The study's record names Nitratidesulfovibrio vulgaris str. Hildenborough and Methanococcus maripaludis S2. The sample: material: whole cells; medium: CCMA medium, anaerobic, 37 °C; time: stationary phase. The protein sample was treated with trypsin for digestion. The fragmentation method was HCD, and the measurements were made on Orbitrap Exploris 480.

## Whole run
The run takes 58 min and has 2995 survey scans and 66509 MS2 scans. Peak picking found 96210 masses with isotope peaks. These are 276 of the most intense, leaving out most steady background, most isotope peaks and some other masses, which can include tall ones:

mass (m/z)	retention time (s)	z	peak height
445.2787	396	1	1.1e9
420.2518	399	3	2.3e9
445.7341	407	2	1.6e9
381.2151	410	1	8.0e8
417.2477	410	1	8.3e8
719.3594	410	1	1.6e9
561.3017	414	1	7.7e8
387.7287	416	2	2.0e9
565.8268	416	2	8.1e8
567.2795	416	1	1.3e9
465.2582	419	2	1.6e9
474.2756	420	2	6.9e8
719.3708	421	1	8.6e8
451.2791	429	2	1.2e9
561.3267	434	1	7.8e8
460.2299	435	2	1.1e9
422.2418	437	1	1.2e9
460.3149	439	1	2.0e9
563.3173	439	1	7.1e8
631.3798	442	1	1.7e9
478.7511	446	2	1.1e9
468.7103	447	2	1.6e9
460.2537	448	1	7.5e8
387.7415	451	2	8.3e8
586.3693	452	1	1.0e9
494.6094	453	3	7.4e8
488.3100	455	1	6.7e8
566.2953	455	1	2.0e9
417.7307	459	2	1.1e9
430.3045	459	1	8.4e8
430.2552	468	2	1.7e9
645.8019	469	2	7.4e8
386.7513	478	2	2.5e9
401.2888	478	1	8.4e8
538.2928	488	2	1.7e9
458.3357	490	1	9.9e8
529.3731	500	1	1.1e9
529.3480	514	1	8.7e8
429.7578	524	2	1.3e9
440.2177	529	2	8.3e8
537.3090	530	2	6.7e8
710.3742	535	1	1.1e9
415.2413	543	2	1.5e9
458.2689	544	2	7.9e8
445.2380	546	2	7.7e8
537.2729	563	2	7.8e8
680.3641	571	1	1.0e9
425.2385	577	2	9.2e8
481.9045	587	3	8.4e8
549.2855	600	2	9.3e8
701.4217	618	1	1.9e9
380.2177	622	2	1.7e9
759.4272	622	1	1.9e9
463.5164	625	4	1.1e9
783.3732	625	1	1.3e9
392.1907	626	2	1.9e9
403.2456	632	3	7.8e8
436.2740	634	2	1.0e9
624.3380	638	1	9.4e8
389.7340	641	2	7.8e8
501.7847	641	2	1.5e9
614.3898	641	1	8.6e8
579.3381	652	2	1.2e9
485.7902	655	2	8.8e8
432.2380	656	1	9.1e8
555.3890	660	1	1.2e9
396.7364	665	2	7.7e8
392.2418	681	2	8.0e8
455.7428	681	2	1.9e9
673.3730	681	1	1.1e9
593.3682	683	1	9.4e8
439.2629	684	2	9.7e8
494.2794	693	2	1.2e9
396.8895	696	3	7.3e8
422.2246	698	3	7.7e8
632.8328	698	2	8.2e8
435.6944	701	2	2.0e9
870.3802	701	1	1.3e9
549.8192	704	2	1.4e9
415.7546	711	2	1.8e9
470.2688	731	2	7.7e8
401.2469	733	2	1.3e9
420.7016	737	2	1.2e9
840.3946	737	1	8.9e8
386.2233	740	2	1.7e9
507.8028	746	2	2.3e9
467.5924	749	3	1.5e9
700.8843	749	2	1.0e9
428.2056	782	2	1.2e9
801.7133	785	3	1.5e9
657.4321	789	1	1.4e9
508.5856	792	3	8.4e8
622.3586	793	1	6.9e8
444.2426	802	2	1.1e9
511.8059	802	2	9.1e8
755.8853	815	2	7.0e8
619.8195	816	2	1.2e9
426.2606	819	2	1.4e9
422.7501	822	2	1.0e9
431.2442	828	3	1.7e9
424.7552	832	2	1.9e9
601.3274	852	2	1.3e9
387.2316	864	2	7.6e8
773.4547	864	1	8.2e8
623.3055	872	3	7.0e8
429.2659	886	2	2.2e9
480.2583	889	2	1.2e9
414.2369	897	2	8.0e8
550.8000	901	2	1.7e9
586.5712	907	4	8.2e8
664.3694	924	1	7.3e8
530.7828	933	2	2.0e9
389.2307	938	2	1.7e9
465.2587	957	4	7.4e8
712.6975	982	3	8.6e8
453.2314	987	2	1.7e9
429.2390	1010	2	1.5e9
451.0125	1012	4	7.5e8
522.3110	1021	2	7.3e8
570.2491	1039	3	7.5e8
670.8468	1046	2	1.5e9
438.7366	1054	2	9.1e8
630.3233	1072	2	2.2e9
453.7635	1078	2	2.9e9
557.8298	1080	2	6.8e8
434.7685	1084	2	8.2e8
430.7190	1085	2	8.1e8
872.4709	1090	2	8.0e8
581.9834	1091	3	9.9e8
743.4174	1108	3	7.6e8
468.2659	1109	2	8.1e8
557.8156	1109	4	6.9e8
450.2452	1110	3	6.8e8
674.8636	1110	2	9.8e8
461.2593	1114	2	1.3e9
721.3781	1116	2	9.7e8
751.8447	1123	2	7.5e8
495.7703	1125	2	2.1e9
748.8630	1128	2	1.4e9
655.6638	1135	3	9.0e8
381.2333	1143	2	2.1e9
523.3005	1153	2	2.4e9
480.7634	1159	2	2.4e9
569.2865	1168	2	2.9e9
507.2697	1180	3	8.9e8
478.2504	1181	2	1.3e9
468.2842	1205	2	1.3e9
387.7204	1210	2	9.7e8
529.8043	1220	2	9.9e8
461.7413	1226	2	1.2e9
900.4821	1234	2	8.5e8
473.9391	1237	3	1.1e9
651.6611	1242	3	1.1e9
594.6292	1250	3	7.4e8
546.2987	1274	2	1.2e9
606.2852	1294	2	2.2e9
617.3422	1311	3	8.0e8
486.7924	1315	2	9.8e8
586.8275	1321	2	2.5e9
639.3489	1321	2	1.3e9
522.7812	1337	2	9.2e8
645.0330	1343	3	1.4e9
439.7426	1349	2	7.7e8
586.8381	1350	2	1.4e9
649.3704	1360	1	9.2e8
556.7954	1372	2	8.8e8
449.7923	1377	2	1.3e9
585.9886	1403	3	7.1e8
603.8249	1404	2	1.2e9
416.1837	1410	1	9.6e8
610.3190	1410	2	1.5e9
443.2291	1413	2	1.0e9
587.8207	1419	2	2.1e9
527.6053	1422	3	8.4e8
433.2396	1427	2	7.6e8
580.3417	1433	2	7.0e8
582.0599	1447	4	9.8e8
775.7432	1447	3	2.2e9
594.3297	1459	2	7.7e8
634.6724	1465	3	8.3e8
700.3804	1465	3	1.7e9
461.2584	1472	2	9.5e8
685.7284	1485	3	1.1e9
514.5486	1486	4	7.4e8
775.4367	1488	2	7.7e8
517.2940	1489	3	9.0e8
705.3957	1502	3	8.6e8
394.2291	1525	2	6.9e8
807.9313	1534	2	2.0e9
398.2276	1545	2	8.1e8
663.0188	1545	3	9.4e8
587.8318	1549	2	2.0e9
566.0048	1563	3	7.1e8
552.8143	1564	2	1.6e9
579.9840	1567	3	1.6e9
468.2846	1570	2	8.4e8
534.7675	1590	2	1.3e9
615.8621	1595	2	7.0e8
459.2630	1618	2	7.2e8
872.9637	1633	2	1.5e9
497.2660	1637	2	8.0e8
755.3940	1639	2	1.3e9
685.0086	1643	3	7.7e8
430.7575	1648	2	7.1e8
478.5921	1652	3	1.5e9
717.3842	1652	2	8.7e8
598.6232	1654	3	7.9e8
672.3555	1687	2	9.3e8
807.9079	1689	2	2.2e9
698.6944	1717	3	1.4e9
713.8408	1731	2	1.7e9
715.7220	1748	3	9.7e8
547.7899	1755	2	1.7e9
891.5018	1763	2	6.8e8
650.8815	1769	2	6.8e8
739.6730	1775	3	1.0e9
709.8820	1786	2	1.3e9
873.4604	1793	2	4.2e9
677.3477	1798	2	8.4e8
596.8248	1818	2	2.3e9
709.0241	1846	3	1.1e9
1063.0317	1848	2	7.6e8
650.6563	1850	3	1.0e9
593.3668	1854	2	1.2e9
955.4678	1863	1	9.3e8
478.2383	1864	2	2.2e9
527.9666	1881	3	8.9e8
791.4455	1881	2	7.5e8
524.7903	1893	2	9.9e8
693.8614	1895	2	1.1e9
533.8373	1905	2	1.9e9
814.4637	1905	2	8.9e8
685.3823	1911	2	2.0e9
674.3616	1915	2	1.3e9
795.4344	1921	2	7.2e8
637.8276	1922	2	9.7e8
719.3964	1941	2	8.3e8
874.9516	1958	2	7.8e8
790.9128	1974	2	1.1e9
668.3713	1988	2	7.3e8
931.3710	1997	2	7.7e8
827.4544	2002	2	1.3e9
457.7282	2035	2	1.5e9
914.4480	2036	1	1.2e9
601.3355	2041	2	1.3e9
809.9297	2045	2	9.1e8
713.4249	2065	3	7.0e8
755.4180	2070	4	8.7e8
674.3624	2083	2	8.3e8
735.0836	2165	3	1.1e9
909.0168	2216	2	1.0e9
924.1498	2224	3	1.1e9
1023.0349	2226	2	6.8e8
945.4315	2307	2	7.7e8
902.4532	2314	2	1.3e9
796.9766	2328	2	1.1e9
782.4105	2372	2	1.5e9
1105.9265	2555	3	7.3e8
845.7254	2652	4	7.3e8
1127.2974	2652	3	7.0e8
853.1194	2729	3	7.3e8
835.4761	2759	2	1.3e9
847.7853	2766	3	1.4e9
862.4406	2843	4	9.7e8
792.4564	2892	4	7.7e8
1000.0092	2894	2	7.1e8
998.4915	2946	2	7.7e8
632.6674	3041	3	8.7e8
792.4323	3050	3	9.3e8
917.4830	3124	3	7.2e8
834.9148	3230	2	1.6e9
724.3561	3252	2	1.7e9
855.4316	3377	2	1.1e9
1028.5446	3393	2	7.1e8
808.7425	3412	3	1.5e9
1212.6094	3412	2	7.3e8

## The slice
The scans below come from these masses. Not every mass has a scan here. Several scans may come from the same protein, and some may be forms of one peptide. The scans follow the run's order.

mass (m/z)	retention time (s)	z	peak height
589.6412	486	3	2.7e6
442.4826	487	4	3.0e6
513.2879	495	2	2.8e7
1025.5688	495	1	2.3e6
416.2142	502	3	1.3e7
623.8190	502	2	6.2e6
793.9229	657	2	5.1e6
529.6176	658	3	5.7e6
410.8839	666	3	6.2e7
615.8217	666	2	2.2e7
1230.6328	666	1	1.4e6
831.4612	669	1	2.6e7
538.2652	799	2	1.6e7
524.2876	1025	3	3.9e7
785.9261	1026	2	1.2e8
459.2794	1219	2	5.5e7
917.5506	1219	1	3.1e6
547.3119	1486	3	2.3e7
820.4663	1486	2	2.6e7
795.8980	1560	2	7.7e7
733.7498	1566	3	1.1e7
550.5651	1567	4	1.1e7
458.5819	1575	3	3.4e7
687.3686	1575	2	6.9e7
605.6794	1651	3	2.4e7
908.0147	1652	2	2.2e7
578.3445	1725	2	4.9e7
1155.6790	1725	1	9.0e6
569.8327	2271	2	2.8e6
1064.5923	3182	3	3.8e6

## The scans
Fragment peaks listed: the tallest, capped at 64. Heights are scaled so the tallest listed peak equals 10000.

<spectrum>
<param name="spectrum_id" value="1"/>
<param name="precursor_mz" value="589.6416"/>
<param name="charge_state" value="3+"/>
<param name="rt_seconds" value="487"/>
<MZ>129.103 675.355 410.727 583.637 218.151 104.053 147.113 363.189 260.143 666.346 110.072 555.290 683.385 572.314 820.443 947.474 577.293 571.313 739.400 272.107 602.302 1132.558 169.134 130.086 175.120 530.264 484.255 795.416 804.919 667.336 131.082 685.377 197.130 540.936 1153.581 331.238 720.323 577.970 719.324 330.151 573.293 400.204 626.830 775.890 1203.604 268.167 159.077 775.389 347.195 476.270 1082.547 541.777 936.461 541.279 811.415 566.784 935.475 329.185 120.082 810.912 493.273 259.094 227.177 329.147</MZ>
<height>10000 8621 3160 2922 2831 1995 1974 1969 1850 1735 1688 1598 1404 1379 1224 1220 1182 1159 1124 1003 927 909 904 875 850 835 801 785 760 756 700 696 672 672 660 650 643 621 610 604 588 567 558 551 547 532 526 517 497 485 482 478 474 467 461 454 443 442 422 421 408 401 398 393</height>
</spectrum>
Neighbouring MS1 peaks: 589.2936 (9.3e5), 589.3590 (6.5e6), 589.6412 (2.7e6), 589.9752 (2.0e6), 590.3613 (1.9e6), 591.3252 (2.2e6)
Fragment assignments: [(129.103, "y1-H2O"), (675.355, "y12++"), (410.727, "y7++"), (583.637, "precursor-H2O+++"), (218.151, "y2"), (104.053, "M immonium"), (147.113, "y1"), (260.143, "int. MK"), (666.346, "y12-H2O++"), (110.072, "H immonium"), (555.290, "y5"), (683.385, "y6"), (820.443, "y7"), (947.474, "b9"), (577.293, "y10++"), (739.400, "y13++"), (272.107, "b3-H2O"), (169.134, "int. PV-CO"), (130.086, "y1-NH3"), (530.264, "int. PVAFD"), (484.255, "y4"), (804.919, "y14++"), (131.082, "a2"), (685.377, "b7"), (197.130, "int. PV"), (1153.581, "y10"), (400.204, "b4-H2O"), (626.830, "y11++"), (775.890, "b14++ 13C"), (268.167, "int. PVA"), (159.077, "b2"), (775.389, "b14++"), (347.195, "y3"), (1082.547, "y9"), (541.777, "y9++"), (811.415, "b15++ 13C"), (935.475, "y8"), (329.185, "y3-H2O"), (120.082, "F immonium"), (810.912, "b15++"), (493.273, "y13+++")]
Putative peptide: GTMKPVAFDHKAHEAK
Assignment confidence: 0.99
Could also be: none found

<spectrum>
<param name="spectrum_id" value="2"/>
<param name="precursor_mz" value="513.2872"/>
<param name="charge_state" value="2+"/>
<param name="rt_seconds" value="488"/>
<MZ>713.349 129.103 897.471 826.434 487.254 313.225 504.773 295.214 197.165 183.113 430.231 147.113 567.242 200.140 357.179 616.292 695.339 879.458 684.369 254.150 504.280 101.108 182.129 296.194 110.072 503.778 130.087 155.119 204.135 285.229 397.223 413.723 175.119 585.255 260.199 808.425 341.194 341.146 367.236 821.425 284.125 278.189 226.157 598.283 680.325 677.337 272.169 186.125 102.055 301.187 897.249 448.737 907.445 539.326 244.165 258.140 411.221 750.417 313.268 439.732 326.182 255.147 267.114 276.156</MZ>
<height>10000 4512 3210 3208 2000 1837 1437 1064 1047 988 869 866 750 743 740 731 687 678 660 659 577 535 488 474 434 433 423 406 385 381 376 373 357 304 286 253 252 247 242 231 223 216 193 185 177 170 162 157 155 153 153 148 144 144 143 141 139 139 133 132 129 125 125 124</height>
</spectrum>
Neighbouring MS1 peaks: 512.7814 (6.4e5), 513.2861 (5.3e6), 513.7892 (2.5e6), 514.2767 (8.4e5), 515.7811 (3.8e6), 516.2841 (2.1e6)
Fragment assignments: [(713.349, "y7"), (129.103, "y1-H2O"), (897.471, "y9"), (826.434, "y8"), (487.254, "y5"), (313.225, "b3"), (504.773, "precursor-NH3++"), (295.214, "b3-H2O"), (183.113, "b2-NH3"), (430.231, "y4"), (147.113, "y1"), (567.242, "int. PEGPGE"), (200.140, "b2"), (357.179, "y7++"), (616.292, "y6"), (695.339, "y7-H2O"), (879.458, "b9"), (504.280, "precursor-H2O++"), (101.108, "a1"), (182.129, "b2-H2O"), (296.194, "b3-NH3"), (130.087, "y1-NH3"), (285.229, "a3"), (413.723, "y8++"), (808.425, "y8-H2O"), (341.146, "int. EGPG"), (284.125, "int. PEG"), (598.283, "y6-H2O"), (102.055, "E immonium"), (539.326, "b5"), (750.417, "b8"), (276.156, "y2")]
Putative peptide: KALPEGPGEK
Assignment confidence: 0.99
Could also be: none found

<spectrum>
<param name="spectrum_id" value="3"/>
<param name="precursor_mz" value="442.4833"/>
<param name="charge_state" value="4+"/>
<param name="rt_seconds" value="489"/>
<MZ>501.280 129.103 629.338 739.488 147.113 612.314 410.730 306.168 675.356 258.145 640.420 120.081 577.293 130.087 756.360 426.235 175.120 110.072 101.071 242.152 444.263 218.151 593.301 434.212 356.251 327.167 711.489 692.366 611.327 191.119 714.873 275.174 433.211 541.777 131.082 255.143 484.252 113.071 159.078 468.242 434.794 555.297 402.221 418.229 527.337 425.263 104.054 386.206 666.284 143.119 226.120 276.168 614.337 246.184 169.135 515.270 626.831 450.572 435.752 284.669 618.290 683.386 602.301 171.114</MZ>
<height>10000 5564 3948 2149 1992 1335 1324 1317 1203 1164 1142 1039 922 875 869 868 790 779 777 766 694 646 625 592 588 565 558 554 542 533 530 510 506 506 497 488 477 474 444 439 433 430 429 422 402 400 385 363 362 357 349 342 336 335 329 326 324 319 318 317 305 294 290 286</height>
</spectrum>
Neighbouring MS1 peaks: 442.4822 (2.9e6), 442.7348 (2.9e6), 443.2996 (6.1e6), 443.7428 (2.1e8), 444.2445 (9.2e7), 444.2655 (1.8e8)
Same neutral mass as scan 1, at another charge and at about the same time. The peaks in common include that scan's y4, y5, y6, y7++, y9++, y10++, y11++ and y12++.
Fragment assignments: [(129.103, "y1-H2O"), (147.113, "y1"), (410.730, "y7++"), (675.356, "y12++"), (120.081, "F immonium"), (577.293, "y10++"), (130.087, "y1-NH3"), (110.072, "H immonium"), (218.151, "y2"), (433.211, "int. VAFD"), (541.777, "y9++"), (131.082, "a2"), (484.252, "y4"), (159.078, "b2"), (468.242, "y8++"), (555.297, "y5"), (402.221, "y7-NH3++"), (418.229, "y11+++"), (104.054, "M immonium"), (614.337, "b6"), (515.270, "b5"), (626.831, "y11++"), (450.572, "y12+++"), (683.386, "y6")]
Putative peptide: GTMKPVAFDHKAHEAK
Assignment confidence: 0.99
Could also be: none found

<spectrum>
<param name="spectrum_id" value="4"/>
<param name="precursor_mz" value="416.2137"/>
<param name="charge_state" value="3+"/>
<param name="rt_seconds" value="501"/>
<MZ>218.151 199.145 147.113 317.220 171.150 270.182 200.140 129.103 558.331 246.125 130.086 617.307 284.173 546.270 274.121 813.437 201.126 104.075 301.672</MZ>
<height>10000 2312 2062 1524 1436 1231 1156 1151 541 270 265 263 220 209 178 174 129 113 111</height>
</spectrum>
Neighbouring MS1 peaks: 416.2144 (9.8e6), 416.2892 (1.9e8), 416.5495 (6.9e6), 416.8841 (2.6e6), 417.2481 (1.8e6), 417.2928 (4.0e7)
Fragment assignments: [(147.113, "y1"), (129.103, "y1-H2O"), (130.086, "y1-NH3"), (617.307, "y5"), (284.173, "y2"), (546.270, "y4"), (813.437, "y7")]
Putative peptide: GTM[Oxidation]KPVAFDHK
Assignment confidence: 0.90
Could also be: none found

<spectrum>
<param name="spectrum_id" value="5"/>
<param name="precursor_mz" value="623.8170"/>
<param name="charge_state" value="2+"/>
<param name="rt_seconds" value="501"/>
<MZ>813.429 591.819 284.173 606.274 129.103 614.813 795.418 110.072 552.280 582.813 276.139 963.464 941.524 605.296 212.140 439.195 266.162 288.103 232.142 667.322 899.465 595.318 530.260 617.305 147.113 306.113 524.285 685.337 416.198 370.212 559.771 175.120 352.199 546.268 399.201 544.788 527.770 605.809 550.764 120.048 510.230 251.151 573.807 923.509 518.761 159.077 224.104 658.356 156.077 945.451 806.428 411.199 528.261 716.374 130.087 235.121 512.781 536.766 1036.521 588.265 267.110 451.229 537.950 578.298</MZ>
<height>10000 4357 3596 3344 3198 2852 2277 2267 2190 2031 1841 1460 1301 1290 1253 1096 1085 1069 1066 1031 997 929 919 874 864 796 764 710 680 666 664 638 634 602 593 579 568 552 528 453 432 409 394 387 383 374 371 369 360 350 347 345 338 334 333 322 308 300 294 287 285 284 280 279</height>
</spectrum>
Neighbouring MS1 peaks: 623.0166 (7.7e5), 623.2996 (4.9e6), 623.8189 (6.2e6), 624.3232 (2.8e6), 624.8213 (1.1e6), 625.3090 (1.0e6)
The same neutral mass as scan 4, in a different charge state and at about the same time. The peaks in common include scan 4's y1, y2, y4, y5 and y7.
Fragment assignments: [(813.429, "y7"), (591.819, "precursor-CH4SO++"), (284.173, "y2"), (129.103, "y1-H2O"), (614.813, "precursor-H2O++"), (795.418, "y7-H2O"), (110.072, "H immonium"), (276.139, "int. M[Oxidation]K"), (963.464, "b9"), (941.524, "y8"), (266.162, "y2-H2O"), (288.103, "b3-H2O"), (667.322, "int. PVAFDH"), (899.465, "b9-CH4SO"), (530.260, "int. PVAFD"), (617.305, "y5"), (147.113, "y1"), (306.113, "b3"), (416.198, "b4-H2O"), (370.212, "b4-CH4SO"), (546.268, "y4"), (399.201, "y3"), (544.788, "y9++"), (550.764, "b10++"), (923.509, "y8-H2O"), (159.077, "b2"), (945.451, "b9-H2O"), (528.261, "y4-H2O"), (716.374, "y6"), (130.087, "y1-NH3"), (512.781, "y9-CH4SO++"), (1036.521, "b10-CH4SO")]
Putative peptide: GTM[Oxidation]KPVAFDHK
Assignment confidence: 0.99
Could also be: none found

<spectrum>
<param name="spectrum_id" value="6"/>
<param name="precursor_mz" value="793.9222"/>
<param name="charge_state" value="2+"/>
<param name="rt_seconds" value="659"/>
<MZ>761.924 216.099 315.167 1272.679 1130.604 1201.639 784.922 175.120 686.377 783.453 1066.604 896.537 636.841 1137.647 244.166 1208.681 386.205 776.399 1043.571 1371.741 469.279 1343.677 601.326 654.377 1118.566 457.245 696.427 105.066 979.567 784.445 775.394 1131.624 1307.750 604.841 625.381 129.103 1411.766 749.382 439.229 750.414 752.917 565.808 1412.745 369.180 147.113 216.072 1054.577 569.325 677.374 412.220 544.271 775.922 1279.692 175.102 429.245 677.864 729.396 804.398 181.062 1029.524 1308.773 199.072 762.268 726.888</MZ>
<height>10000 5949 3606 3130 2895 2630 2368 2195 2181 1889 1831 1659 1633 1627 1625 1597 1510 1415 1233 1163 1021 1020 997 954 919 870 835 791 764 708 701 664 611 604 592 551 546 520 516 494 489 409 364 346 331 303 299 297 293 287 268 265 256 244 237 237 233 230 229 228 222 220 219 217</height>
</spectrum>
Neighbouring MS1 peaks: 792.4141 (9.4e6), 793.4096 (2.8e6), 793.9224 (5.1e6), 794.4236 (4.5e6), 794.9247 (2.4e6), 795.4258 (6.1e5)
Fragment assignments: [(761.924, "precursor-CH4SO++"), (216.099, "b2"), (315.167, "b3"), (1272.679, "y12"), (1130.604, "y10"), (1201.639, "y11"), (784.922, "precursor-H2O++"), (686.377, "y13++"), (783.453, "y7"), (1066.604, "y10-CH4SO"), (896.537, "y8"), (636.841, "y12++"), (1137.647, "y11-CH4SO"), (244.166, "y2"), (1208.681, "y12-CH4SO"), (386.205, "b4"), (776.399, "a8"), (1043.571, "y9"), (1371.741, "y13"), (469.279, "y4"), (1343.677, "b13"), (601.326, "y11++"), (654.377, "y13-CH4SO++"), (1118.566, "b11"), (457.245, "b5"), (696.427, "y6"), (979.567, "y9-CH4SO"), (1307.750, "y13-CH4SO"), (604.841, "y12-CH4SO++"), (625.381, "y5"), (129.103, "y1-H2O"), (439.229, "b5-H2O"), (750.414, "y14++"), (565.808, "y10++"), (369.180, "b4-NH3"), (147.113, "y1"), (569.325, "y11-CH4SO++"), (677.374, "y13-H2O++"), (544.271, "b6"), (429.245, "a5"), (677.864, "y13-NH3++"), (804.398, "b8"), (199.072, "b2-NH3")]
Putative peptide: SQVAASM[Oxidation]LSARPQPK
Assignment confidence: 0.99
Could also be: none found

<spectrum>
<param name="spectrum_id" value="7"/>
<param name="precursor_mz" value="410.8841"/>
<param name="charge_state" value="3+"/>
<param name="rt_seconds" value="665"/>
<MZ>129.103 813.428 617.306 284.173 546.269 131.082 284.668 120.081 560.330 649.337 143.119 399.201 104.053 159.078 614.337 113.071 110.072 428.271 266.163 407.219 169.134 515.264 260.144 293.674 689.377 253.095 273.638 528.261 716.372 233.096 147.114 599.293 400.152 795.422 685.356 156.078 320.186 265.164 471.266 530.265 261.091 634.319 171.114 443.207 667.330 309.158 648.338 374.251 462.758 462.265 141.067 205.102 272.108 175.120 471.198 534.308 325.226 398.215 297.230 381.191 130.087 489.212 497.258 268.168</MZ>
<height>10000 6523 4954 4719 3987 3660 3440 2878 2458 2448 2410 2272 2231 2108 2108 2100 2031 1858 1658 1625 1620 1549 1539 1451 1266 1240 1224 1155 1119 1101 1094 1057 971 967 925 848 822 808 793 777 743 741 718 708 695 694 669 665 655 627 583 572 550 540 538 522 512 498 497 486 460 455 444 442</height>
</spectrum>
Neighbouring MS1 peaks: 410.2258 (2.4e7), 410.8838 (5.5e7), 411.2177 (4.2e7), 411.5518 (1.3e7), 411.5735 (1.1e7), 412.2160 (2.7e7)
Relative to scan 4, the neutral mass is about 15.99 Da lighter. Recurring here: that scan's y1, y2, y4, y5 and y7.
Fragment assignments: [(129.103, "y1-H2O"), (813.428, "y7"), (617.306, "y5"), (284.173, "y2"), (546.269, "y4"), (131.082, "a2"), (120.081, "F immonium"), (143.119, "int. VA-CO"), (399.201, "y3"), (104.053, "M immonium"), (159.078, "b2"), (614.337, "b6"), (110.072, "H immonium"), (266.163, "y2-H2O"), (407.219, "y7++"), (515.264, "b5"), (260.144, "int. MK"), (253.095, "int. DH"), (273.638, "y4++"), (528.261, "y4-H2O"), (716.372, "y6"), (233.096, "int. TM"), (147.114, "y1"), (599.293, "y5-H2O"), (795.422, "y7-H2O"), (471.266, "y8++"), (530.265, "int. PVAFD"), (171.114, "int. VA"), (309.158, "y5++"), (462.758, "y8-NH3++"), (462.265, "y8-H2O++"), (141.067, "b2-H2O"), (205.102, "int. TM-CO"), (272.108, "b3-H2O"), (471.198, "int. AFDH"), (325.226, "int. KPV"), (398.215, "y7-H2O++"), (381.191, "y3-H2O"), (130.087, "y1-NH3"), (497.258, "b5-H2O"), (268.168, "int. PVA")]
Putative peptide: GTMKPVAFDHK
Assignment confidence: 0.99
Could also be: none found

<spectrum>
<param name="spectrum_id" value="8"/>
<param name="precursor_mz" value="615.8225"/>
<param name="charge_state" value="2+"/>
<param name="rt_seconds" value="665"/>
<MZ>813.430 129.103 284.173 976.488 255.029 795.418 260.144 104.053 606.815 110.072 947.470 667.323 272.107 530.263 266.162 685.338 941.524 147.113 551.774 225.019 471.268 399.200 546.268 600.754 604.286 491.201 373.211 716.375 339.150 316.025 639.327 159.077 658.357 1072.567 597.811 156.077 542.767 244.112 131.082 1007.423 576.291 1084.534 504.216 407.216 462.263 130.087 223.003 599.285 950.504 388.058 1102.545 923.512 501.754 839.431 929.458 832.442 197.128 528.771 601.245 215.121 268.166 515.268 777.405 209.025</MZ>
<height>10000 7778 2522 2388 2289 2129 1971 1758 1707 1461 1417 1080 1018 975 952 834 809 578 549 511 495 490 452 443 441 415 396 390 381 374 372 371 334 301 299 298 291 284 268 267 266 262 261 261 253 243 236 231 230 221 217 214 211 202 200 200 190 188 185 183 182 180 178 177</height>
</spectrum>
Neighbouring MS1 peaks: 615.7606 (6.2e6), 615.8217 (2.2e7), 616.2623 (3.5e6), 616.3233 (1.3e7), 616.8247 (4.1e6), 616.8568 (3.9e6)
Same neutral mass as scan 7, at another charge and at about the same time. Shared peaks include scan 7's y1, y2, y3, y4, y6, y7, y7++ and y8++.
Fragment assignments: [(813.430, "y7"), (129.103, "y1-H2O"), (284.173, "y2"), (795.418, "y7-H2O"), (260.144, "int. MK"), (104.053, "M immonium"), (606.815, "precursor-H2O++"), (110.072, "H immonium"), (947.470, "b9"), (667.323, "int. PVAFDH"), (272.107, "b3-H2O"), (530.263, "int. PVAFD"), (266.162, "y2-H2O"), (941.524, "y8"), (147.113, "y1"), (471.268, "y8++"), (399.200, "y3"), (546.268, "y4"), (716.375, "y6"), (159.077, "b2"), (1072.567, "y9"), (542.767, "b10++"), (131.082, "a2"), (1084.534, "b10"), (407.216, "y7++"), (462.263, "y8-H2O++"), (130.087, "y1-NH3"), (923.512, "y8-H2O"), (929.458, "b9-H2O"), (832.442, "b8"), (197.128, "int. PV"), (268.166, "int. PVA"), (515.268, "b5")]
Putative peptide: GTMKPVAFDHK
Assignment confidence: 0.99
Could also be: none found

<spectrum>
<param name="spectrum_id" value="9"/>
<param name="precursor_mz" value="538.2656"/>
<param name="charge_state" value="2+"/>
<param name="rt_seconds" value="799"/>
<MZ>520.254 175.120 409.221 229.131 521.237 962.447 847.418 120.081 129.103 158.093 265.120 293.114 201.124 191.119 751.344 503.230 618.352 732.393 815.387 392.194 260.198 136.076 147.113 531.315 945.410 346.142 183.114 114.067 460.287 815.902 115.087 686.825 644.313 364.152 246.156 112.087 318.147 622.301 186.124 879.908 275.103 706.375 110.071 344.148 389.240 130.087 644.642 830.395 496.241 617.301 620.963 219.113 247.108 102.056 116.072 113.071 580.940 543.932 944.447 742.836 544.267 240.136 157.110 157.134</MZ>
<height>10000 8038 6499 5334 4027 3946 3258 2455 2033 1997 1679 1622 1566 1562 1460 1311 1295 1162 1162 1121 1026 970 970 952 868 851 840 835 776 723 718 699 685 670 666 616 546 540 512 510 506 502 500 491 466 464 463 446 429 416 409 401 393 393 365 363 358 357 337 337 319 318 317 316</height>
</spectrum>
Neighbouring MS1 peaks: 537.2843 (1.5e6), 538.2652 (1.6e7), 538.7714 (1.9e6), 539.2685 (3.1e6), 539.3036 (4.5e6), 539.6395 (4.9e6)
Fragment assignments: [(962.447, "y9"), (847.418, "y8"), (129.103, "y1-H2O"), (201.124, "a2"), (618.352, "y6"), (732.393, "y7"), (260.198, "y2"), (147.113, "y1"), (531.315, "y5"), (945.410, "y9-NH3"), (344.148, "b3"), (389.240, "y3"), (130.087, "y1-NH3"), (830.395, "y8-NH3"), (102.056, "E immonium")]
Putative peptide: LDDNSAAELK
Assignment confidence: 0.90
Could also be: none found

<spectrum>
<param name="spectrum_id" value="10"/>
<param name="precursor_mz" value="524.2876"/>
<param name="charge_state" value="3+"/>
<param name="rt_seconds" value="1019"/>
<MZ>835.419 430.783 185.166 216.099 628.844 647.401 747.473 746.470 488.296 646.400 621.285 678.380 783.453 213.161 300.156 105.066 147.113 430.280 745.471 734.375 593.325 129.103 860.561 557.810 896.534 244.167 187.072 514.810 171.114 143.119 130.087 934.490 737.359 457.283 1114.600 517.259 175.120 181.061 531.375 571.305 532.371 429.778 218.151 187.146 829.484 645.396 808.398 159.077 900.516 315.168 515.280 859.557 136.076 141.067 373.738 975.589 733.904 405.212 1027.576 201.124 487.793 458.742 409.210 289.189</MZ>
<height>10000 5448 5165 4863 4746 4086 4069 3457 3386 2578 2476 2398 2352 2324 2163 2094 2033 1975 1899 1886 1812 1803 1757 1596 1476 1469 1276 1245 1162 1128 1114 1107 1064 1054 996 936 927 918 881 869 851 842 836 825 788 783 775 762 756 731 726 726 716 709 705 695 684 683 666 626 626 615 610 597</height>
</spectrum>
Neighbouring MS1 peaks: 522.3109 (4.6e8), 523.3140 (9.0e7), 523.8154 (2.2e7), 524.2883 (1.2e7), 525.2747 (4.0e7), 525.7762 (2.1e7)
Relative to scan 6, this peptide measures about 15.99 Da lighter. Shared peaks include scan 6's b2, b3, y1, y2, y7 and y8. Moved by the same mass, divided by the ion's charge: that scan's y9 to 1027.576, y10 to 1114.600, y10++ to 557.810, y11++ to 593.325, y12++ to 628.844.
Fragment assignments: [(216.099, "b2"), (628.844, "y12++"), (678.380, "y13++"), (783.453, "y7"), (147.113, "y1"), (593.325, "y11++"), (129.103, "y1-H2O"), (557.810, "y10++"), (896.534, "y8"), (244.167, "y2"), (130.087, "y1-NH3"), (1114.600, "y10"), (315.168, "b3"), (1027.576, "y9")]
Putative peptide: SQVAASMLSARPQPK
Assignment confidence: 0.99
Could also be: none found

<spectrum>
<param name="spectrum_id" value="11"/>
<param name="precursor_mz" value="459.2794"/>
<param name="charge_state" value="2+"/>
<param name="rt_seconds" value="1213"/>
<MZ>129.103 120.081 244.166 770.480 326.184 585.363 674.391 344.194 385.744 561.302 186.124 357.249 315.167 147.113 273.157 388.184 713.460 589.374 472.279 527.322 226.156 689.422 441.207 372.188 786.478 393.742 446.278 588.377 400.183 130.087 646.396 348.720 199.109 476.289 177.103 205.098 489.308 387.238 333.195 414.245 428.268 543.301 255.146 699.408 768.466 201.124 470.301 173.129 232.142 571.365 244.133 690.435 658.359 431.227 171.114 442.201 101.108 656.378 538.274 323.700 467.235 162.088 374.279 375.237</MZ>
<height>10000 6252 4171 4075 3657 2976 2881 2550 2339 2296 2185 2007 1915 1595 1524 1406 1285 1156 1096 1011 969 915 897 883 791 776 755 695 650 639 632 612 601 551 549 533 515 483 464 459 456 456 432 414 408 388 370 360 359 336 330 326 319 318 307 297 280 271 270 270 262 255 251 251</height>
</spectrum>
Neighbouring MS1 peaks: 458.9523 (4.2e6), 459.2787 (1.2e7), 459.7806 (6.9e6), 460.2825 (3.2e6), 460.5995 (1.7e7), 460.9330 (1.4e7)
Fragment assignments: [(129.103, "y1-H2O"), (120.081, "F immonium"), (244.166, "y2"), (770.480, "y7"), (585.363, "y5"), (674.391, "b6"), (385.744, "y7++"), (561.302, "b5"), (186.124, "int. GK"), (357.249, "y3"), (147.113, "y1"), (713.460, "y6"), (472.279, "y4"), (226.156, "y2-H2O"), (446.278, "b4"), (130.087, "y1-NH3"), (646.396, "a6"), (348.720, "y6-NH3++"), (177.103, "a2"), (205.098, "b2"), (333.195, "b3"), (428.268, "b4-H2O"), (543.301, "b5-H2O"), (470.301, "int. KLDL"), (101.108, "K immonium"), (656.378, "b6-H2O")]
Putative peptide: FGKLDLPK
Assignment confidence: 0.99
Could also be: none found
Likely also present: KFVTLPTVDKVK/3 at m/z 458.95, with y3 374.279, b4 476.289, y4 489.308, y5 588.377, b5 589.374, y6 689.422, y7 786.478

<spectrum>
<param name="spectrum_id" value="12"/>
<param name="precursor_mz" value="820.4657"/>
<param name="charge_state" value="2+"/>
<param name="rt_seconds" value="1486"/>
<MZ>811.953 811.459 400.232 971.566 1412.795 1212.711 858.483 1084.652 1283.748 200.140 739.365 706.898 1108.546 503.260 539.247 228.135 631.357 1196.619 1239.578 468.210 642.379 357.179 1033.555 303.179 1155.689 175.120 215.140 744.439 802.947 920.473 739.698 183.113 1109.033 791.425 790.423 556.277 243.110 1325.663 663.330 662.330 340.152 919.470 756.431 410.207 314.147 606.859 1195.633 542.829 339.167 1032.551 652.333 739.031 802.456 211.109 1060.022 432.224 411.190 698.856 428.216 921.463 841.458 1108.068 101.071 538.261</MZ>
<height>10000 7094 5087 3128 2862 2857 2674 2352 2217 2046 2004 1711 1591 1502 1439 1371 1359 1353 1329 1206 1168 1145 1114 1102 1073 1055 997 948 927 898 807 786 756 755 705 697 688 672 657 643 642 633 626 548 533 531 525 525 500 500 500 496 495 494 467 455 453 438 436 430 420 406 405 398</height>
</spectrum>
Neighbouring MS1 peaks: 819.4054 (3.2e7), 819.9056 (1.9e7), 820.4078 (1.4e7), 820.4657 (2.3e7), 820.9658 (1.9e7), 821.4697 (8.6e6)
Fragment assignments: [(811.953, "precursor-NH3++"), (811.459, "precursor-H2O++"), (971.566, "y8"), (1412.795, "y13"), (1212.711, "y11"), (858.483, "y7"), (1084.652, "y9"), (1283.748, "y12"), (200.140, "a2"), (706.898, "y13++"), (503.260, "y4"), (539.247, "b6-NH3"), (228.135, "b2"), (631.357, "y5"), (468.210, "b5-NH3"), (642.379, "y12++"), (357.179, "b3"), (303.179, "y2"), (1155.689, "y10"), (175.120, "y1"), (744.439, "y6"), (556.277, "b6"), (340.152, "b3-NH3"), (756.431, "y14++"), (410.207, "b4-H2O"), (606.859, "y11++"), (542.829, "y9++"), (339.167, "b3-H2O"), (652.333, "b7-NH3"), (211.109, "b2-NH3"), (432.224, "y3"), (411.190, "b4-NH3"), (428.216, "b4"), (841.458, "y7-NH3"), (101.071, "a1"), (538.261, "b6-H2O")]
Putative peptide: QVEAGALLNLKAEQR
Assignment confidence: 0.99
Could also be: none found
Likely also present: GANAEYLEKFDPQR/2 at m/z 819.41, with b3 243.110, b4 314.147, y3 400.232, y5 662.330, y6 790.423, y7 919.470, y8 1032.551

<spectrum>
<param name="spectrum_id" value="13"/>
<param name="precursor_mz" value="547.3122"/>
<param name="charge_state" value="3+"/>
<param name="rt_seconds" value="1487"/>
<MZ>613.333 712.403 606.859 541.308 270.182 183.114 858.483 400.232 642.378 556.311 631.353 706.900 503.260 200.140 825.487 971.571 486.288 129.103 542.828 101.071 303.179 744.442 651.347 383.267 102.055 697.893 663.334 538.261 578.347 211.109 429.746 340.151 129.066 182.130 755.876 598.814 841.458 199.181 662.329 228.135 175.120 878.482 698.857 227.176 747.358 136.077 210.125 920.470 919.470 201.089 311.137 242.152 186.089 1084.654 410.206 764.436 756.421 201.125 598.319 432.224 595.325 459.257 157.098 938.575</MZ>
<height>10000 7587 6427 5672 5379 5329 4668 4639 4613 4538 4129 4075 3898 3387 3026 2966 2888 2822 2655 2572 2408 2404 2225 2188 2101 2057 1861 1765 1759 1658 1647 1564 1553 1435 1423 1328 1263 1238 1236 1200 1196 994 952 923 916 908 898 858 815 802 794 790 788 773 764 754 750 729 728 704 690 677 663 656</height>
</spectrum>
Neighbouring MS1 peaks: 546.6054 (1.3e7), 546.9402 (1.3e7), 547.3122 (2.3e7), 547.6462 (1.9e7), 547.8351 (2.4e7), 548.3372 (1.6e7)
The same neutral mass as scan 12, at another charge and at about the same time. Shared peaks include scan 12's y6, y7, y8, y9, y9++, y11++, y12++ and y13++.
Fragment assignments: [(606.859, "y11++"), (541.308, "precursor-H2O+++"), (858.483, "y7"), (642.378, "y12++"), (631.353, "y5"), (706.900, "y13++"), (503.260, "y4"), (200.140, "a2"), (971.571, "y8"), (486.288, "y8++"), (542.828, "y9++"), (101.071, "a1"), (303.179, "y2"), (744.442, "y6"), (651.347, "b7-H2O"), (102.055, "E immonium"), (697.893, "y13-H2O++"), (538.261, "b6-H2O"), (578.347, "y10++"), (211.109, "b2-NH3"), (429.746, "y7++"), (340.151, "b3-NH3"), (129.066, "int. AG"), (841.458, "y7-NH3"), (199.181, "int. LL-CO"), (228.135, "b2"), (175.120, "y1"), (878.482, "b9-H2O"), (227.176, "int. LL"), (210.125, "b2-H2O"), (201.089, "int. EA"), (242.152, "int. GAL"), (1084.654, "y9"), (410.206, "b4-H2O"), (764.436, "b8-H2O"), (432.224, "y3")]
Putative peptide: QVEAGALLNLKAEQR
Assignment confidence: 0.99
Could also be: none found
Likely also present: GVLLVGPPGTGK/2 at m/z 547.84, with b2 157.098, b3 270.182, b4 383.267, y5 459.257, y6 556.311, y7 613.333, y8 712.403, y9 825.487, y10 938.575

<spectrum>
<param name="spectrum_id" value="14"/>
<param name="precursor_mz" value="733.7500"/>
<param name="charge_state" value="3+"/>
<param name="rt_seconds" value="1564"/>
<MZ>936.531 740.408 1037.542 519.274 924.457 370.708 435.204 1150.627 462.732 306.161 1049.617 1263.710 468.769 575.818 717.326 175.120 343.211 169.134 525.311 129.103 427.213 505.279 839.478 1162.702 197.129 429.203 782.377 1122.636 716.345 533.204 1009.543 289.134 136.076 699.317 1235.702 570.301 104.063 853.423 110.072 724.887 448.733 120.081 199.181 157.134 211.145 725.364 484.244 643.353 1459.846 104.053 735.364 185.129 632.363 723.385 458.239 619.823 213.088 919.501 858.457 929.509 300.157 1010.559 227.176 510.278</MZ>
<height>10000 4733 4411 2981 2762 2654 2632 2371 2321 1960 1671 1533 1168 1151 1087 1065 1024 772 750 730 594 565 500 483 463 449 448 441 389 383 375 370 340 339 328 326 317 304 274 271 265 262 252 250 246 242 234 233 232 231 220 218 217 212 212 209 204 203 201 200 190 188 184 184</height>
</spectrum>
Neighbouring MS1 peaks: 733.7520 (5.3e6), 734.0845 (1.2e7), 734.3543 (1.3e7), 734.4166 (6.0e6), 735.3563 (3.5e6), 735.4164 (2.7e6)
Fragment assignments: [(936.531, "y9"), (740.408, "y7"), (1037.542, "b10"), (519.274, "b10++"), (924.457, "b9"), (370.708, "y7++"), (1150.627, "b11"), (462.732, "b9++"), (1049.617, "y10"), (1263.710, "b12"), (468.769, "y9++"), (575.818, "b11++"), (175.120, "y1"), (343.211, "y3"), (169.134, "int. PV-CO"), (525.311, "y10++"), (427.213, "b8++"), (839.478, "y8"), (1162.702, "y11"), (197.129, "int. PV"), (782.377, "b7"), (1122.636, "a11"), (1009.543, "a10"), (570.301, "b5"), (853.423, "b8"), (199.181, "int. LI-CO"), (157.134, "int. AL-CO"), (211.145, "int. LP"), (643.353, "y6"), (1459.846, "b14"), (185.129, "int. AL"), (632.363, "b12++"), (723.385, "y7-NH3"), (458.239, "y4"), (213.088, "int. PD"), (919.501, "y9-NH3"), (227.176, "int. LI")]
Putative peptide: LDRGQPDAALILPVPGKDAPR
Assignment confidence: 0.99
Could also be: none found

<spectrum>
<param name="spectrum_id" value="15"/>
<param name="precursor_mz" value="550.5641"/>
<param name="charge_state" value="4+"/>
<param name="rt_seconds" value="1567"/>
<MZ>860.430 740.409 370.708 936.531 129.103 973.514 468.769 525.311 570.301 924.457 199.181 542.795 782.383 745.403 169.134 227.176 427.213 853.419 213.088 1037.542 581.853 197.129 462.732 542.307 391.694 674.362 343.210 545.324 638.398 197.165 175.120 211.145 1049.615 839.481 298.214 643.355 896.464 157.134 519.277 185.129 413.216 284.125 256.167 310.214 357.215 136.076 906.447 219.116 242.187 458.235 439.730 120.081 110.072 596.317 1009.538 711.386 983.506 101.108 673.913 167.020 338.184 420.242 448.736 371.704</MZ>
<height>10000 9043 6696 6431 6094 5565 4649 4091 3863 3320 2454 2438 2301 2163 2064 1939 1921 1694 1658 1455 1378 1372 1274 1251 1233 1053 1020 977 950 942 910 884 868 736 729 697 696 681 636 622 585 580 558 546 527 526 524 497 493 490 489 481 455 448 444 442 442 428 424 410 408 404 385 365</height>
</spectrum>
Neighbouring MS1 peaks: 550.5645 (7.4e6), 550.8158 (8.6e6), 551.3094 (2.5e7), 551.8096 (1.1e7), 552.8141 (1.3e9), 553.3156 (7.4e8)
The same neutral mass as scan 14, at another charge and at about the same time. The peaks in common include scan 14's y6, y7, y7++, y8, y9, y9++, y10 and y10++.
Fragment assignments: [(740.409, "y7"), (370.708, "y7++"), (936.531, "y9"), (468.769, "y9++"), (525.311, "y10++"), (570.301, "b5"), (924.457, "b9"), (199.181, "int. LI-CO"), (782.383, "b7"), (169.134, "int. PV-CO"), (227.176, "int. LI"), (427.213, "b8++"), (853.419, "b8"), (213.088, "int. PD"), (1037.542, "b10"), (581.853, "y11++"), (197.129, "int. PV"), (462.732, "b9++"), (542.307, "a5"), (391.694, "b7++"), (343.210, "y3"), (638.398, "y12++"), (175.120, "y1"), (211.145, "int. LP"), (1049.615, "y10"), (839.481, "y8"), (298.214, "int. ALI"), (643.355, "y6"), (896.464, "a9"), (157.134, "int. AL-CO"), (519.277, "b10++"), (185.129, "int. AL"), (284.125, "int. PDA"), (256.167, "int. AAL"), (310.214, "int. LPV"), (906.447, "b9-H2O"), (458.235, "y4"), (101.108, "K immonium"), (673.913, "y13++"), (420.242, "y8++")]
Putative peptide: LDRGQPDAALILPVPGKDAPR
Assignment confidence: 0.99
Could also be: none found

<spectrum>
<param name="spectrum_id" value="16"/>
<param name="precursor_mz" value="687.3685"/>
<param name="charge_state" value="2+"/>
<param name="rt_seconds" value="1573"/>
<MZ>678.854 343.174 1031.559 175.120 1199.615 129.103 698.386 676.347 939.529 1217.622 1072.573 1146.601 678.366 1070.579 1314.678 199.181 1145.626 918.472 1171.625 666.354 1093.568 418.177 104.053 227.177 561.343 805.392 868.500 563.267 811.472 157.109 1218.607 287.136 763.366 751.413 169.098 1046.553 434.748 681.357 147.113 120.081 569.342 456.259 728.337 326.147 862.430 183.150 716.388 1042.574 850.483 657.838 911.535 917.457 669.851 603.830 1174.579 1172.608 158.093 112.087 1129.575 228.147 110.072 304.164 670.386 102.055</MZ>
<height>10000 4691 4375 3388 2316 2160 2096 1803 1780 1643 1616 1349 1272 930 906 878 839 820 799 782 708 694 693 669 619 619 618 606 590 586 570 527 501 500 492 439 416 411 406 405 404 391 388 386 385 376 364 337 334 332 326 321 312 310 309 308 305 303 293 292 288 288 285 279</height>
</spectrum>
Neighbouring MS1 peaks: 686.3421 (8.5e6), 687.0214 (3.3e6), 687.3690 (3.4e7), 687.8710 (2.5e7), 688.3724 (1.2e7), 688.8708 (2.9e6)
Fragment assignments: [(678.854, "precursor-NH3++"), (343.174, "b3"), (1031.559, "y9"), (175.120, "y1"), (1199.615, "b11"), (698.386, "b6"), (676.347, "y6"), (939.529, "b9"), (1217.622, "y11"), (678.366, "precursor-H2O++"), (1070.579, "b10"), (199.181, "int. LI-CO"), (918.472, "y8"), (1171.625, "a11"), (418.177, "y3-NH3"), (104.053, "M immonium"), (227.177, "int. LI"), (805.392, "y7"), (868.500, "b8"), (563.267, "y5"), (811.472, "b7"), (157.109, "y1-H2O"), (287.136, "y2-NH3"), (434.748, "b8++"), (681.357, "b6-NH3"), (569.342, "b5"), (456.259, "b4"), (326.147, "b3-NH3"), (1042.574, "a10"), (850.483, "b8-H2O"), (911.535, "a9"), (158.093, "y1-NH3"), (112.087, "R-NH3 immonium"), (228.147, "b2"), (304.164, "y2"), (102.055, "E immonium")]
Putative peptide: RADLIEIGAMER
Assignment confidence: 0.99
Could also be: none found

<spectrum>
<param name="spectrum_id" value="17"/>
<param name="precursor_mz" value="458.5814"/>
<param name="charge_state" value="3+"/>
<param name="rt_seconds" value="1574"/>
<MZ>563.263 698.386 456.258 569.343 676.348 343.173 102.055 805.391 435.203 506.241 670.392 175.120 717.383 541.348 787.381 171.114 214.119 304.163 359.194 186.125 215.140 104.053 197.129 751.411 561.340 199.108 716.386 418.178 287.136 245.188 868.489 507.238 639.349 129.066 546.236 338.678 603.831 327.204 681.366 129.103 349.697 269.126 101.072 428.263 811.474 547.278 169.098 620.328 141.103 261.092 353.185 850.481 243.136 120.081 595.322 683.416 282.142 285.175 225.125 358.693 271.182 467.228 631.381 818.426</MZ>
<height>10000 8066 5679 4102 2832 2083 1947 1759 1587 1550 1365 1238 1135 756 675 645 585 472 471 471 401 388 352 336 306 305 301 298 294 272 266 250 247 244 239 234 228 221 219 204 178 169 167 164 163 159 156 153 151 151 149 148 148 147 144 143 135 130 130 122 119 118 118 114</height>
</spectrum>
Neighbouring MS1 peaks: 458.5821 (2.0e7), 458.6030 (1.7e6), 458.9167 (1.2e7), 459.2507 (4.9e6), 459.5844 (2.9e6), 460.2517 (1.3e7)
Same neutral mass as scan 16, at another charge and at about the same time. Recurring here: scan 16's b6, b7, b8, y1, y2, y5, y6 and y7.
Fragment assignments: [(563.263, "y5"), (698.386, "b6"), (456.258, "b4"), (569.343, "b5"), (676.348, "y6"), (343.173, "b3"), (102.055, "E immonium"), (805.391, "y7"), (435.203, "y3"), (506.241, "y4"), (670.392, "a6"), (175.120, "y1"), (541.348, "a5"), (787.381, "y7-H2O"), (171.114, "int. IG"), (304.163, "y2"), (215.140, "int. IE-CO"), (104.053, "M immonium"), (418.178, "y3-NH3"), (287.136, "y2-NH3"), (868.489, "b8"), (129.066, "int. GA"), (546.236, "y5-NH3"), (338.678, "y6++"), (681.366, "b6-NH3"), (349.697, "b6++"), (101.072, "int. GA-CO"), (428.263, "a4"), (811.474, "b7"), (261.092, "int. ME"), (850.481, "b8-H2O"), (243.136, "int. IE"), (285.175, "b5++"), (225.125, "int. IE-H2O")]
Putative peptide: RADLIEIGAMER
Assignment confidence: 0.99
Could also be: none found

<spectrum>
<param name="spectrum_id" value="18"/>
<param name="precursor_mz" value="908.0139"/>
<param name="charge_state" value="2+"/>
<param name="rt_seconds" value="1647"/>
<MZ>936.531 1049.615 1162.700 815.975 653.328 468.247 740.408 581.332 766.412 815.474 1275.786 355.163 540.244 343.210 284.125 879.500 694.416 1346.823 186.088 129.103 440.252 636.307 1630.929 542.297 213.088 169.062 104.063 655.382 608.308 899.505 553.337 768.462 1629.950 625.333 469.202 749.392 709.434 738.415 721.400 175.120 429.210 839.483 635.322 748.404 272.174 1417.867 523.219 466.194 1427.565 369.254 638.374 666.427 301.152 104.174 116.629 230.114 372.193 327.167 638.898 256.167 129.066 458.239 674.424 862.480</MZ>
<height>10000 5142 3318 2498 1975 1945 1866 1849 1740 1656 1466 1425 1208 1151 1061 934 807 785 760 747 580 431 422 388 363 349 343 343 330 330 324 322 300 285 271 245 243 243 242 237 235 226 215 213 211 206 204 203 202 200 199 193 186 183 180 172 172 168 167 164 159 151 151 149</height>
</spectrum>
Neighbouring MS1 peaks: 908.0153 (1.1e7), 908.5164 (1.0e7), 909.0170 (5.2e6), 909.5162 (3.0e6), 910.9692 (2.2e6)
Relative to scan 15, this peptide measures about 384.21 Da lighter. Recurring here: that scan's y1, y3, y4, y7, y8, y9 and y10. Shifted by that mass: scan 15's b5 to 186.088 (b2 here), b8 to 469.202 (b5 here), b9 to 540.244 (b6 here), b10 to 653.328 (b7 here).
Fragment assignments: [(936.531, "y9"), (1049.615, "y10"), (1162.700, "y11"), (815.975, "y16++ 13C"), (653.328, "b7"), (468.247, "int. PDAAL"), (740.408, "y7"), (581.332, "int. PDAALI"), (766.412, "b8"), (815.474, "y16++"), (1275.786, "y12"), (355.163, "int. PDAA"), (540.244, "b6"), (343.210, "y3"), (284.125, "int. PDA"), (879.500, "b9"), (1346.823, "y13"), (186.088, "b2"), (636.307, "b7-NH3"), (213.088, "int. PD"), (169.062, "b2-NH3"), (899.505, "precursor-NH3++"), (1629.950, "y16"), (625.333, "a7"), (469.202, "b5"), (749.392, "b8-NH3"), (709.434, "y14++"), (738.415, "a8"), (175.120, "y1"), (839.483, "y8"), (635.322, "b7-H2O"), (748.404, "b8-H2O"), (272.174, "y2"), (1417.867, "y14"), (523.219, "b6-NH3"), (369.254, "int. AALI"), (301.152, "int. GKD"), (256.167, "int. AAL"), (458.239, "y4")]
Putative peptide: GQPDAALILPVPGKDAPR
Assignment confidence: 0.99
Could also be: none found

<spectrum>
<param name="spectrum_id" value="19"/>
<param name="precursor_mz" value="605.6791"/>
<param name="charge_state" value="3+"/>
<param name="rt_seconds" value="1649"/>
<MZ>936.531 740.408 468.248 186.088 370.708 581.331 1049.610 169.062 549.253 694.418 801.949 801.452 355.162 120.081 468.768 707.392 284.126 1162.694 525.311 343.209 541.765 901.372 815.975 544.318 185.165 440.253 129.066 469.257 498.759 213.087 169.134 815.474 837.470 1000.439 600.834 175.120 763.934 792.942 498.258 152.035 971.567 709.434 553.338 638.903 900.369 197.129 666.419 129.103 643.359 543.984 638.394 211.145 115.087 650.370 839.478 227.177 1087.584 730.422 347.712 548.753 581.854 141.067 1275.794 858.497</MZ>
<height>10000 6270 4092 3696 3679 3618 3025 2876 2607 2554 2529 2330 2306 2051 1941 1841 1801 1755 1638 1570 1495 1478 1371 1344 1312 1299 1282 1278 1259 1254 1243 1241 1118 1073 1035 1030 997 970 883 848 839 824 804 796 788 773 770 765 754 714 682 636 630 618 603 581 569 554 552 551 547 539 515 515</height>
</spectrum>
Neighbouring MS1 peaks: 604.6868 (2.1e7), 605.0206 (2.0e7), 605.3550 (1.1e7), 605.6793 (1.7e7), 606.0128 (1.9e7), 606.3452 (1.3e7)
The same neutral mass as scan 18, at another charge and at about the same time. Recurring here: that scan's y7, y8, y9, y10, y11, y12, y14++ and y16++.
Fragment assignments: [(936.531, "y9"), (740.408, "y7"), (468.248, "int. PDAAL"), (186.088, "b2"), (370.708, "y7++"), (581.331, "int. PDAALI"), (1049.610, "y10"), (169.062, "b2-NH3"), (355.162, "int. PDAA"), (468.768, "y9++"), (284.126, "int. PDA"), (1162.694, "y11"), (525.311, "y10++"), (343.209, "y3"), (815.975, "y16++ 13C"), (544.318, "y16+++ 13C"), (213.087, "int. PD"), (169.134, "int. PV-CO"), (815.474, "y16++"), (175.120, "y1"), (709.434, "y14++"), (197.129, "int. PV"), (643.359, "y6"), (543.984, "y16+++"), (638.394, "y12++"), (211.145, "int. LP"), (839.478, "y8"), (227.177, "int. LI"), (581.854, "y11++"), (1275.794, "y12")]
Putative peptide: GQPDAALILPVPGKDAPR
Assignment confidence: 0.99
Could also be: none found

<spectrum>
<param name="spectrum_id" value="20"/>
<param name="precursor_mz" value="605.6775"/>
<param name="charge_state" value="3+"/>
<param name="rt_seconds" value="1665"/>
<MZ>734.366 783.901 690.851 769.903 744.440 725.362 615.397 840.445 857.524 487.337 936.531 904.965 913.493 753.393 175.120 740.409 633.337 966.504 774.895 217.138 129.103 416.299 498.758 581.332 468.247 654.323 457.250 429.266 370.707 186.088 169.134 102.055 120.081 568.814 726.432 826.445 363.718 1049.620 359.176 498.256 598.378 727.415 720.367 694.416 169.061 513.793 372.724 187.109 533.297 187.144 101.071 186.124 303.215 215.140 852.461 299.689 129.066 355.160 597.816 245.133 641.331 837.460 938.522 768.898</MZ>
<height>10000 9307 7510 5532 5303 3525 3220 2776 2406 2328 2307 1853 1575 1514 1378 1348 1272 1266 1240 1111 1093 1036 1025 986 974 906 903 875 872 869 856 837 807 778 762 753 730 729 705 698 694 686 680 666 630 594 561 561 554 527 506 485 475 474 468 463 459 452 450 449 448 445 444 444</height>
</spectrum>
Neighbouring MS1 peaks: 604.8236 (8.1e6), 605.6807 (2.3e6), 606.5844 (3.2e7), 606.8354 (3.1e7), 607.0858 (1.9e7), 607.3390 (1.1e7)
The same neutral mass as scan 18, in a different charge state and at about the same time. The peaks in common include that scan's b2, y1, y7, y9 and y10.
Fragment assignments: [(936.531, "y9"), (175.120, "y1"), (740.409, "y7"), (370.707, "y7++"), (186.088, "b2"), (1049.620, "y10"), (169.061, "b2-NH3"), (101.071, "Q immonium")]
Putative peptide: GQPDAALILPVPGKDAPR
Assignment confidence: 0.90
Could also be: none found

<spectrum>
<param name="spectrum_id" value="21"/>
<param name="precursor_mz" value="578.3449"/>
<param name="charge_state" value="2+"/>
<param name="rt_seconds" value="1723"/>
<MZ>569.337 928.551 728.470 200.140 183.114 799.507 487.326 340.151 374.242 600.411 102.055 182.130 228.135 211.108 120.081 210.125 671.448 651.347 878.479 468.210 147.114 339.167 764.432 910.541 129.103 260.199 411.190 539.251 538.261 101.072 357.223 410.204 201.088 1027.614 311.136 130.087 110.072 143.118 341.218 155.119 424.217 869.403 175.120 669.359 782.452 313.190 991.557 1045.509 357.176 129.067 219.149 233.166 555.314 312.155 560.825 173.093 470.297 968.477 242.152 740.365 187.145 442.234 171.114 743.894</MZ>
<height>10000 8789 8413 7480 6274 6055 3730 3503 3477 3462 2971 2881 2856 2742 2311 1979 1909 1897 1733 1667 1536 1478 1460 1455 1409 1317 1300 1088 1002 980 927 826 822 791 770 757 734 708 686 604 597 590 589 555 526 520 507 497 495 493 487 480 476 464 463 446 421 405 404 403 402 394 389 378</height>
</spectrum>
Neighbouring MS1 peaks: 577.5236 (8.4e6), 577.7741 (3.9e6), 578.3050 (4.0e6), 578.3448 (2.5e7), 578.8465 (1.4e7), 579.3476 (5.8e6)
Relative to scan 13, the neutral mass is about 484.24 Da lighter. The peaks in common include that scan's b2. Shifted by that mass: scan 13's y5 to 147.114 (y1 here), y6 to 260.199 (y2 here), y7 to 374.242 (y3 here), y8 to 487.326 (y4 here), y9 to 600.411 (y5 here).
Fragment assignments: [(569.337, "precursor-H2O++"), (928.551, "y9"), (728.470, "y7"), (200.140, "a2"), (799.507, "y8"), (487.326, "y4"), (340.151, "b3-NH3"), (374.242, "y3"), (600.411, "y5"), (102.055, "E immonium"), (228.135, "b2"), (211.108, "b2-NH3"), (210.125, "b2-H2O"), (671.448, "y6"), (651.347, "b7-H2O"), (878.479, "b9-H2O"), (468.210, "b5-NH3"), (147.114, "y1"), (339.167, "b3-H2O"), (764.432, "b8-H2O"), (910.541, "y9-H2O"), (129.103, "y1-H2O"), (260.199, "y2"), (411.190, "b4-NH3"), (539.251, "b6-NH3"), (538.261, "b6-H2O"), (101.072, "a1"), (410.204, "b4-H2O"), (201.088, "int. EA"), (1027.614, "y10"), (130.087, "y1-NH3"), (341.218, "int. LLN"), (669.359, "b7"), (782.452, "b8"), (313.190, "int. AGAL"), (991.557, "b10-H2O"), (357.176, "b3"), (129.067, "int. AG"), (173.093, "int. EA-CO"), (470.297, "y4-NH3"), (242.152, "int. GAL")]
Putative peptide: QVEAGALLNLK
Assignment confidence: 0.99
Could also be: none found

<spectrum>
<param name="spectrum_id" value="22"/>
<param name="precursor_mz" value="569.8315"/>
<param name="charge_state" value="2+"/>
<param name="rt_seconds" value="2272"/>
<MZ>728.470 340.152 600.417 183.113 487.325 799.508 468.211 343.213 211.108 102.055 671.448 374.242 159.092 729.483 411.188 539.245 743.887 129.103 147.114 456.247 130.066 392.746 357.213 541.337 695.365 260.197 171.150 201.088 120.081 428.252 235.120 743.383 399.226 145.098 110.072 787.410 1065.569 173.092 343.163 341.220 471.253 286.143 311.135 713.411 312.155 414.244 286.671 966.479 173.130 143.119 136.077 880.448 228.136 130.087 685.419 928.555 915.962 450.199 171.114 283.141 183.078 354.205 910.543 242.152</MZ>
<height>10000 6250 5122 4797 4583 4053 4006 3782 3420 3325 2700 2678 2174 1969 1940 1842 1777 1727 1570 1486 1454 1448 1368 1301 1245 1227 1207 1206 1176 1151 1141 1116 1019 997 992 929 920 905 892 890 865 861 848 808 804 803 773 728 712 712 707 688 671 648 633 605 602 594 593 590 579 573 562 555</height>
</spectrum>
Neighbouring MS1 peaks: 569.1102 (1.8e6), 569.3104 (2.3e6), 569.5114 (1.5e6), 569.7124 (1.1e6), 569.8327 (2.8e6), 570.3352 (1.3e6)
Against scan 21, the neutral mass is about 17.03 Da lighter. Recurring here: that scan's y1, y2, y3, y4, y6, y7, y8 and y9. Moved by the same mass: scan 21's b2 to 211.108, b3 to 340.152.
Fragment assignments: [(728.470, "y7"), (340.152, "b3"), (183.113, "a2"), (487.325, "y4"), (799.508, "y8"), (468.211, "b5"), (211.108, "b2"), (102.055, "E immonium"), (671.448, "y6"), (374.242, "y3"), (411.188, "b4"), (539.245, "b6"), (129.103, "y1-H2O"), (147.114, "y1"), (357.213, "y3-NH3"), (260.197, "y2"), (201.088, "int. EA"), (173.092, "int. EA-CO"), (341.220, "int. LLN"), (312.155, "a3"), (228.136, "int. LN"), (130.087, "y1-NH3"), (928.555, "y9"), (450.199, "b5-H2O"), (183.078, "int. EA-H2O"), (910.543, "y9-H2O"), (242.152, "int. GAL")]
Putative peptide: [Gln->pyro-Glu]-QVEAGALLNLK
Assignment confidence: 0.99
Could also be: none found

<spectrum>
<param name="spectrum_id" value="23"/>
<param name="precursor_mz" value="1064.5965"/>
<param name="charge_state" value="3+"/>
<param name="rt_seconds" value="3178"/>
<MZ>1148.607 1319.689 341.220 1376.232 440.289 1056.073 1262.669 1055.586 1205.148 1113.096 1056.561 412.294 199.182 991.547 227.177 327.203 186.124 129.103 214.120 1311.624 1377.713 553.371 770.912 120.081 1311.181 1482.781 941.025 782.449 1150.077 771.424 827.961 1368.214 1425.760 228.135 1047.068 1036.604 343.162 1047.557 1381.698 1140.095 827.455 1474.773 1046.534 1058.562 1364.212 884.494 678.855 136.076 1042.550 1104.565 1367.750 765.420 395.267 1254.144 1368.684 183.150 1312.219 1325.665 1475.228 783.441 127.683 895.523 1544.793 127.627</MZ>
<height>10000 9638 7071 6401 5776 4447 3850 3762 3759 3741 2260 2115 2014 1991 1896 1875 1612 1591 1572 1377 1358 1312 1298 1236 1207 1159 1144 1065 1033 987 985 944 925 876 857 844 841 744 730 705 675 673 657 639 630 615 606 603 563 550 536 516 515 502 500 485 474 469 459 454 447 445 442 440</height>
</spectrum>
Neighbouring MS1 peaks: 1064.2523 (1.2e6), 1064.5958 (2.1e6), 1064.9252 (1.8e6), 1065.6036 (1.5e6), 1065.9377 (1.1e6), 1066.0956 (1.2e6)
Fragment assignments: none
Putative peptide: no reliable match

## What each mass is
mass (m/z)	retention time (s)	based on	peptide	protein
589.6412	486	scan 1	GTMKPVAFDHKAHEAK	hmcA
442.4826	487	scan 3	GTMKPVAFDHKAHEAK	hmcA
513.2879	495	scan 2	KALPEGPGEK	hmcA
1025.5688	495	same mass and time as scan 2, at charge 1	KALPEGPGEK	hmcA
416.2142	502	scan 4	GTM[Oxidation]KPVAFDHK	hmcA
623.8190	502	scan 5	GTM[Oxidation]KPVAFDHK	hmcA
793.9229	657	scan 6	SQVAASM[Oxidation]LSARPQPK	hmcA
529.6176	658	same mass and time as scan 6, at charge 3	SQVAASM[Oxidation]LSARPQPK	hmcA
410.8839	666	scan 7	GTMKPVAFDHK	hmcA
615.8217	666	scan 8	GTMKPVAFDHK	hmcA
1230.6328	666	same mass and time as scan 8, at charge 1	GTMKPVAFDHK	hmcA
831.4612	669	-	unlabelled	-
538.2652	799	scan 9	LDDNSAAELK	hmcA
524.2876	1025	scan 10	SQVAASMLSARPQPK	hmcA
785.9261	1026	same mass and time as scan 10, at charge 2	SQVAASMLSARPQPK	hmcA
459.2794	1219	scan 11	FGKLDLPK	hmcA
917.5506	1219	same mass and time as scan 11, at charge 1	FGKLDLPK	hmcA
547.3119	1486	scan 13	QVEAGALLNLKAEQR	hmcA
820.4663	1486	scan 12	QVEAGALLNLKAEQR	hmcA
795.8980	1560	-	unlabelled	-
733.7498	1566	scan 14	LDRGQPDAALILPVPGKDAPR	hmcA
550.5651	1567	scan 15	LDRGQPDAALILPVPGKDAPR	hmcA
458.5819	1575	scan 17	RADLIEIGAMER	hmcA
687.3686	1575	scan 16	RADLIEIGAMER	hmcA
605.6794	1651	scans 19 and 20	GQPDAALILPVPGKDAPR	hmcA
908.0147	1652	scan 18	GQPDAALILPVPGKDAPR	hmcA
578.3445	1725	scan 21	QVEAGALLNLK	hmcA
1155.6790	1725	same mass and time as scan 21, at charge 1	QVEAGALLNLK	hmcA
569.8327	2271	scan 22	[Gln->pyro-Glu]-QVEAGALLNLK	hmcA
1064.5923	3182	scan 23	unlabelled	-

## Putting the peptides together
- Scans 1, 2, 3, 4, 5, 6, 7, 8, 9, 10, 11, 12, 13, 14, 15, 16, 17, 18, 19, 20, 21 and 22: 11 peptides of High-molecular-weight cytochrome c (hmcA, P24092, Nitratidesulfovibrio vulgaris). These scans cover residues 32-61, 98-107, 265-285, 289-304 and 392-421 of its 545 residues.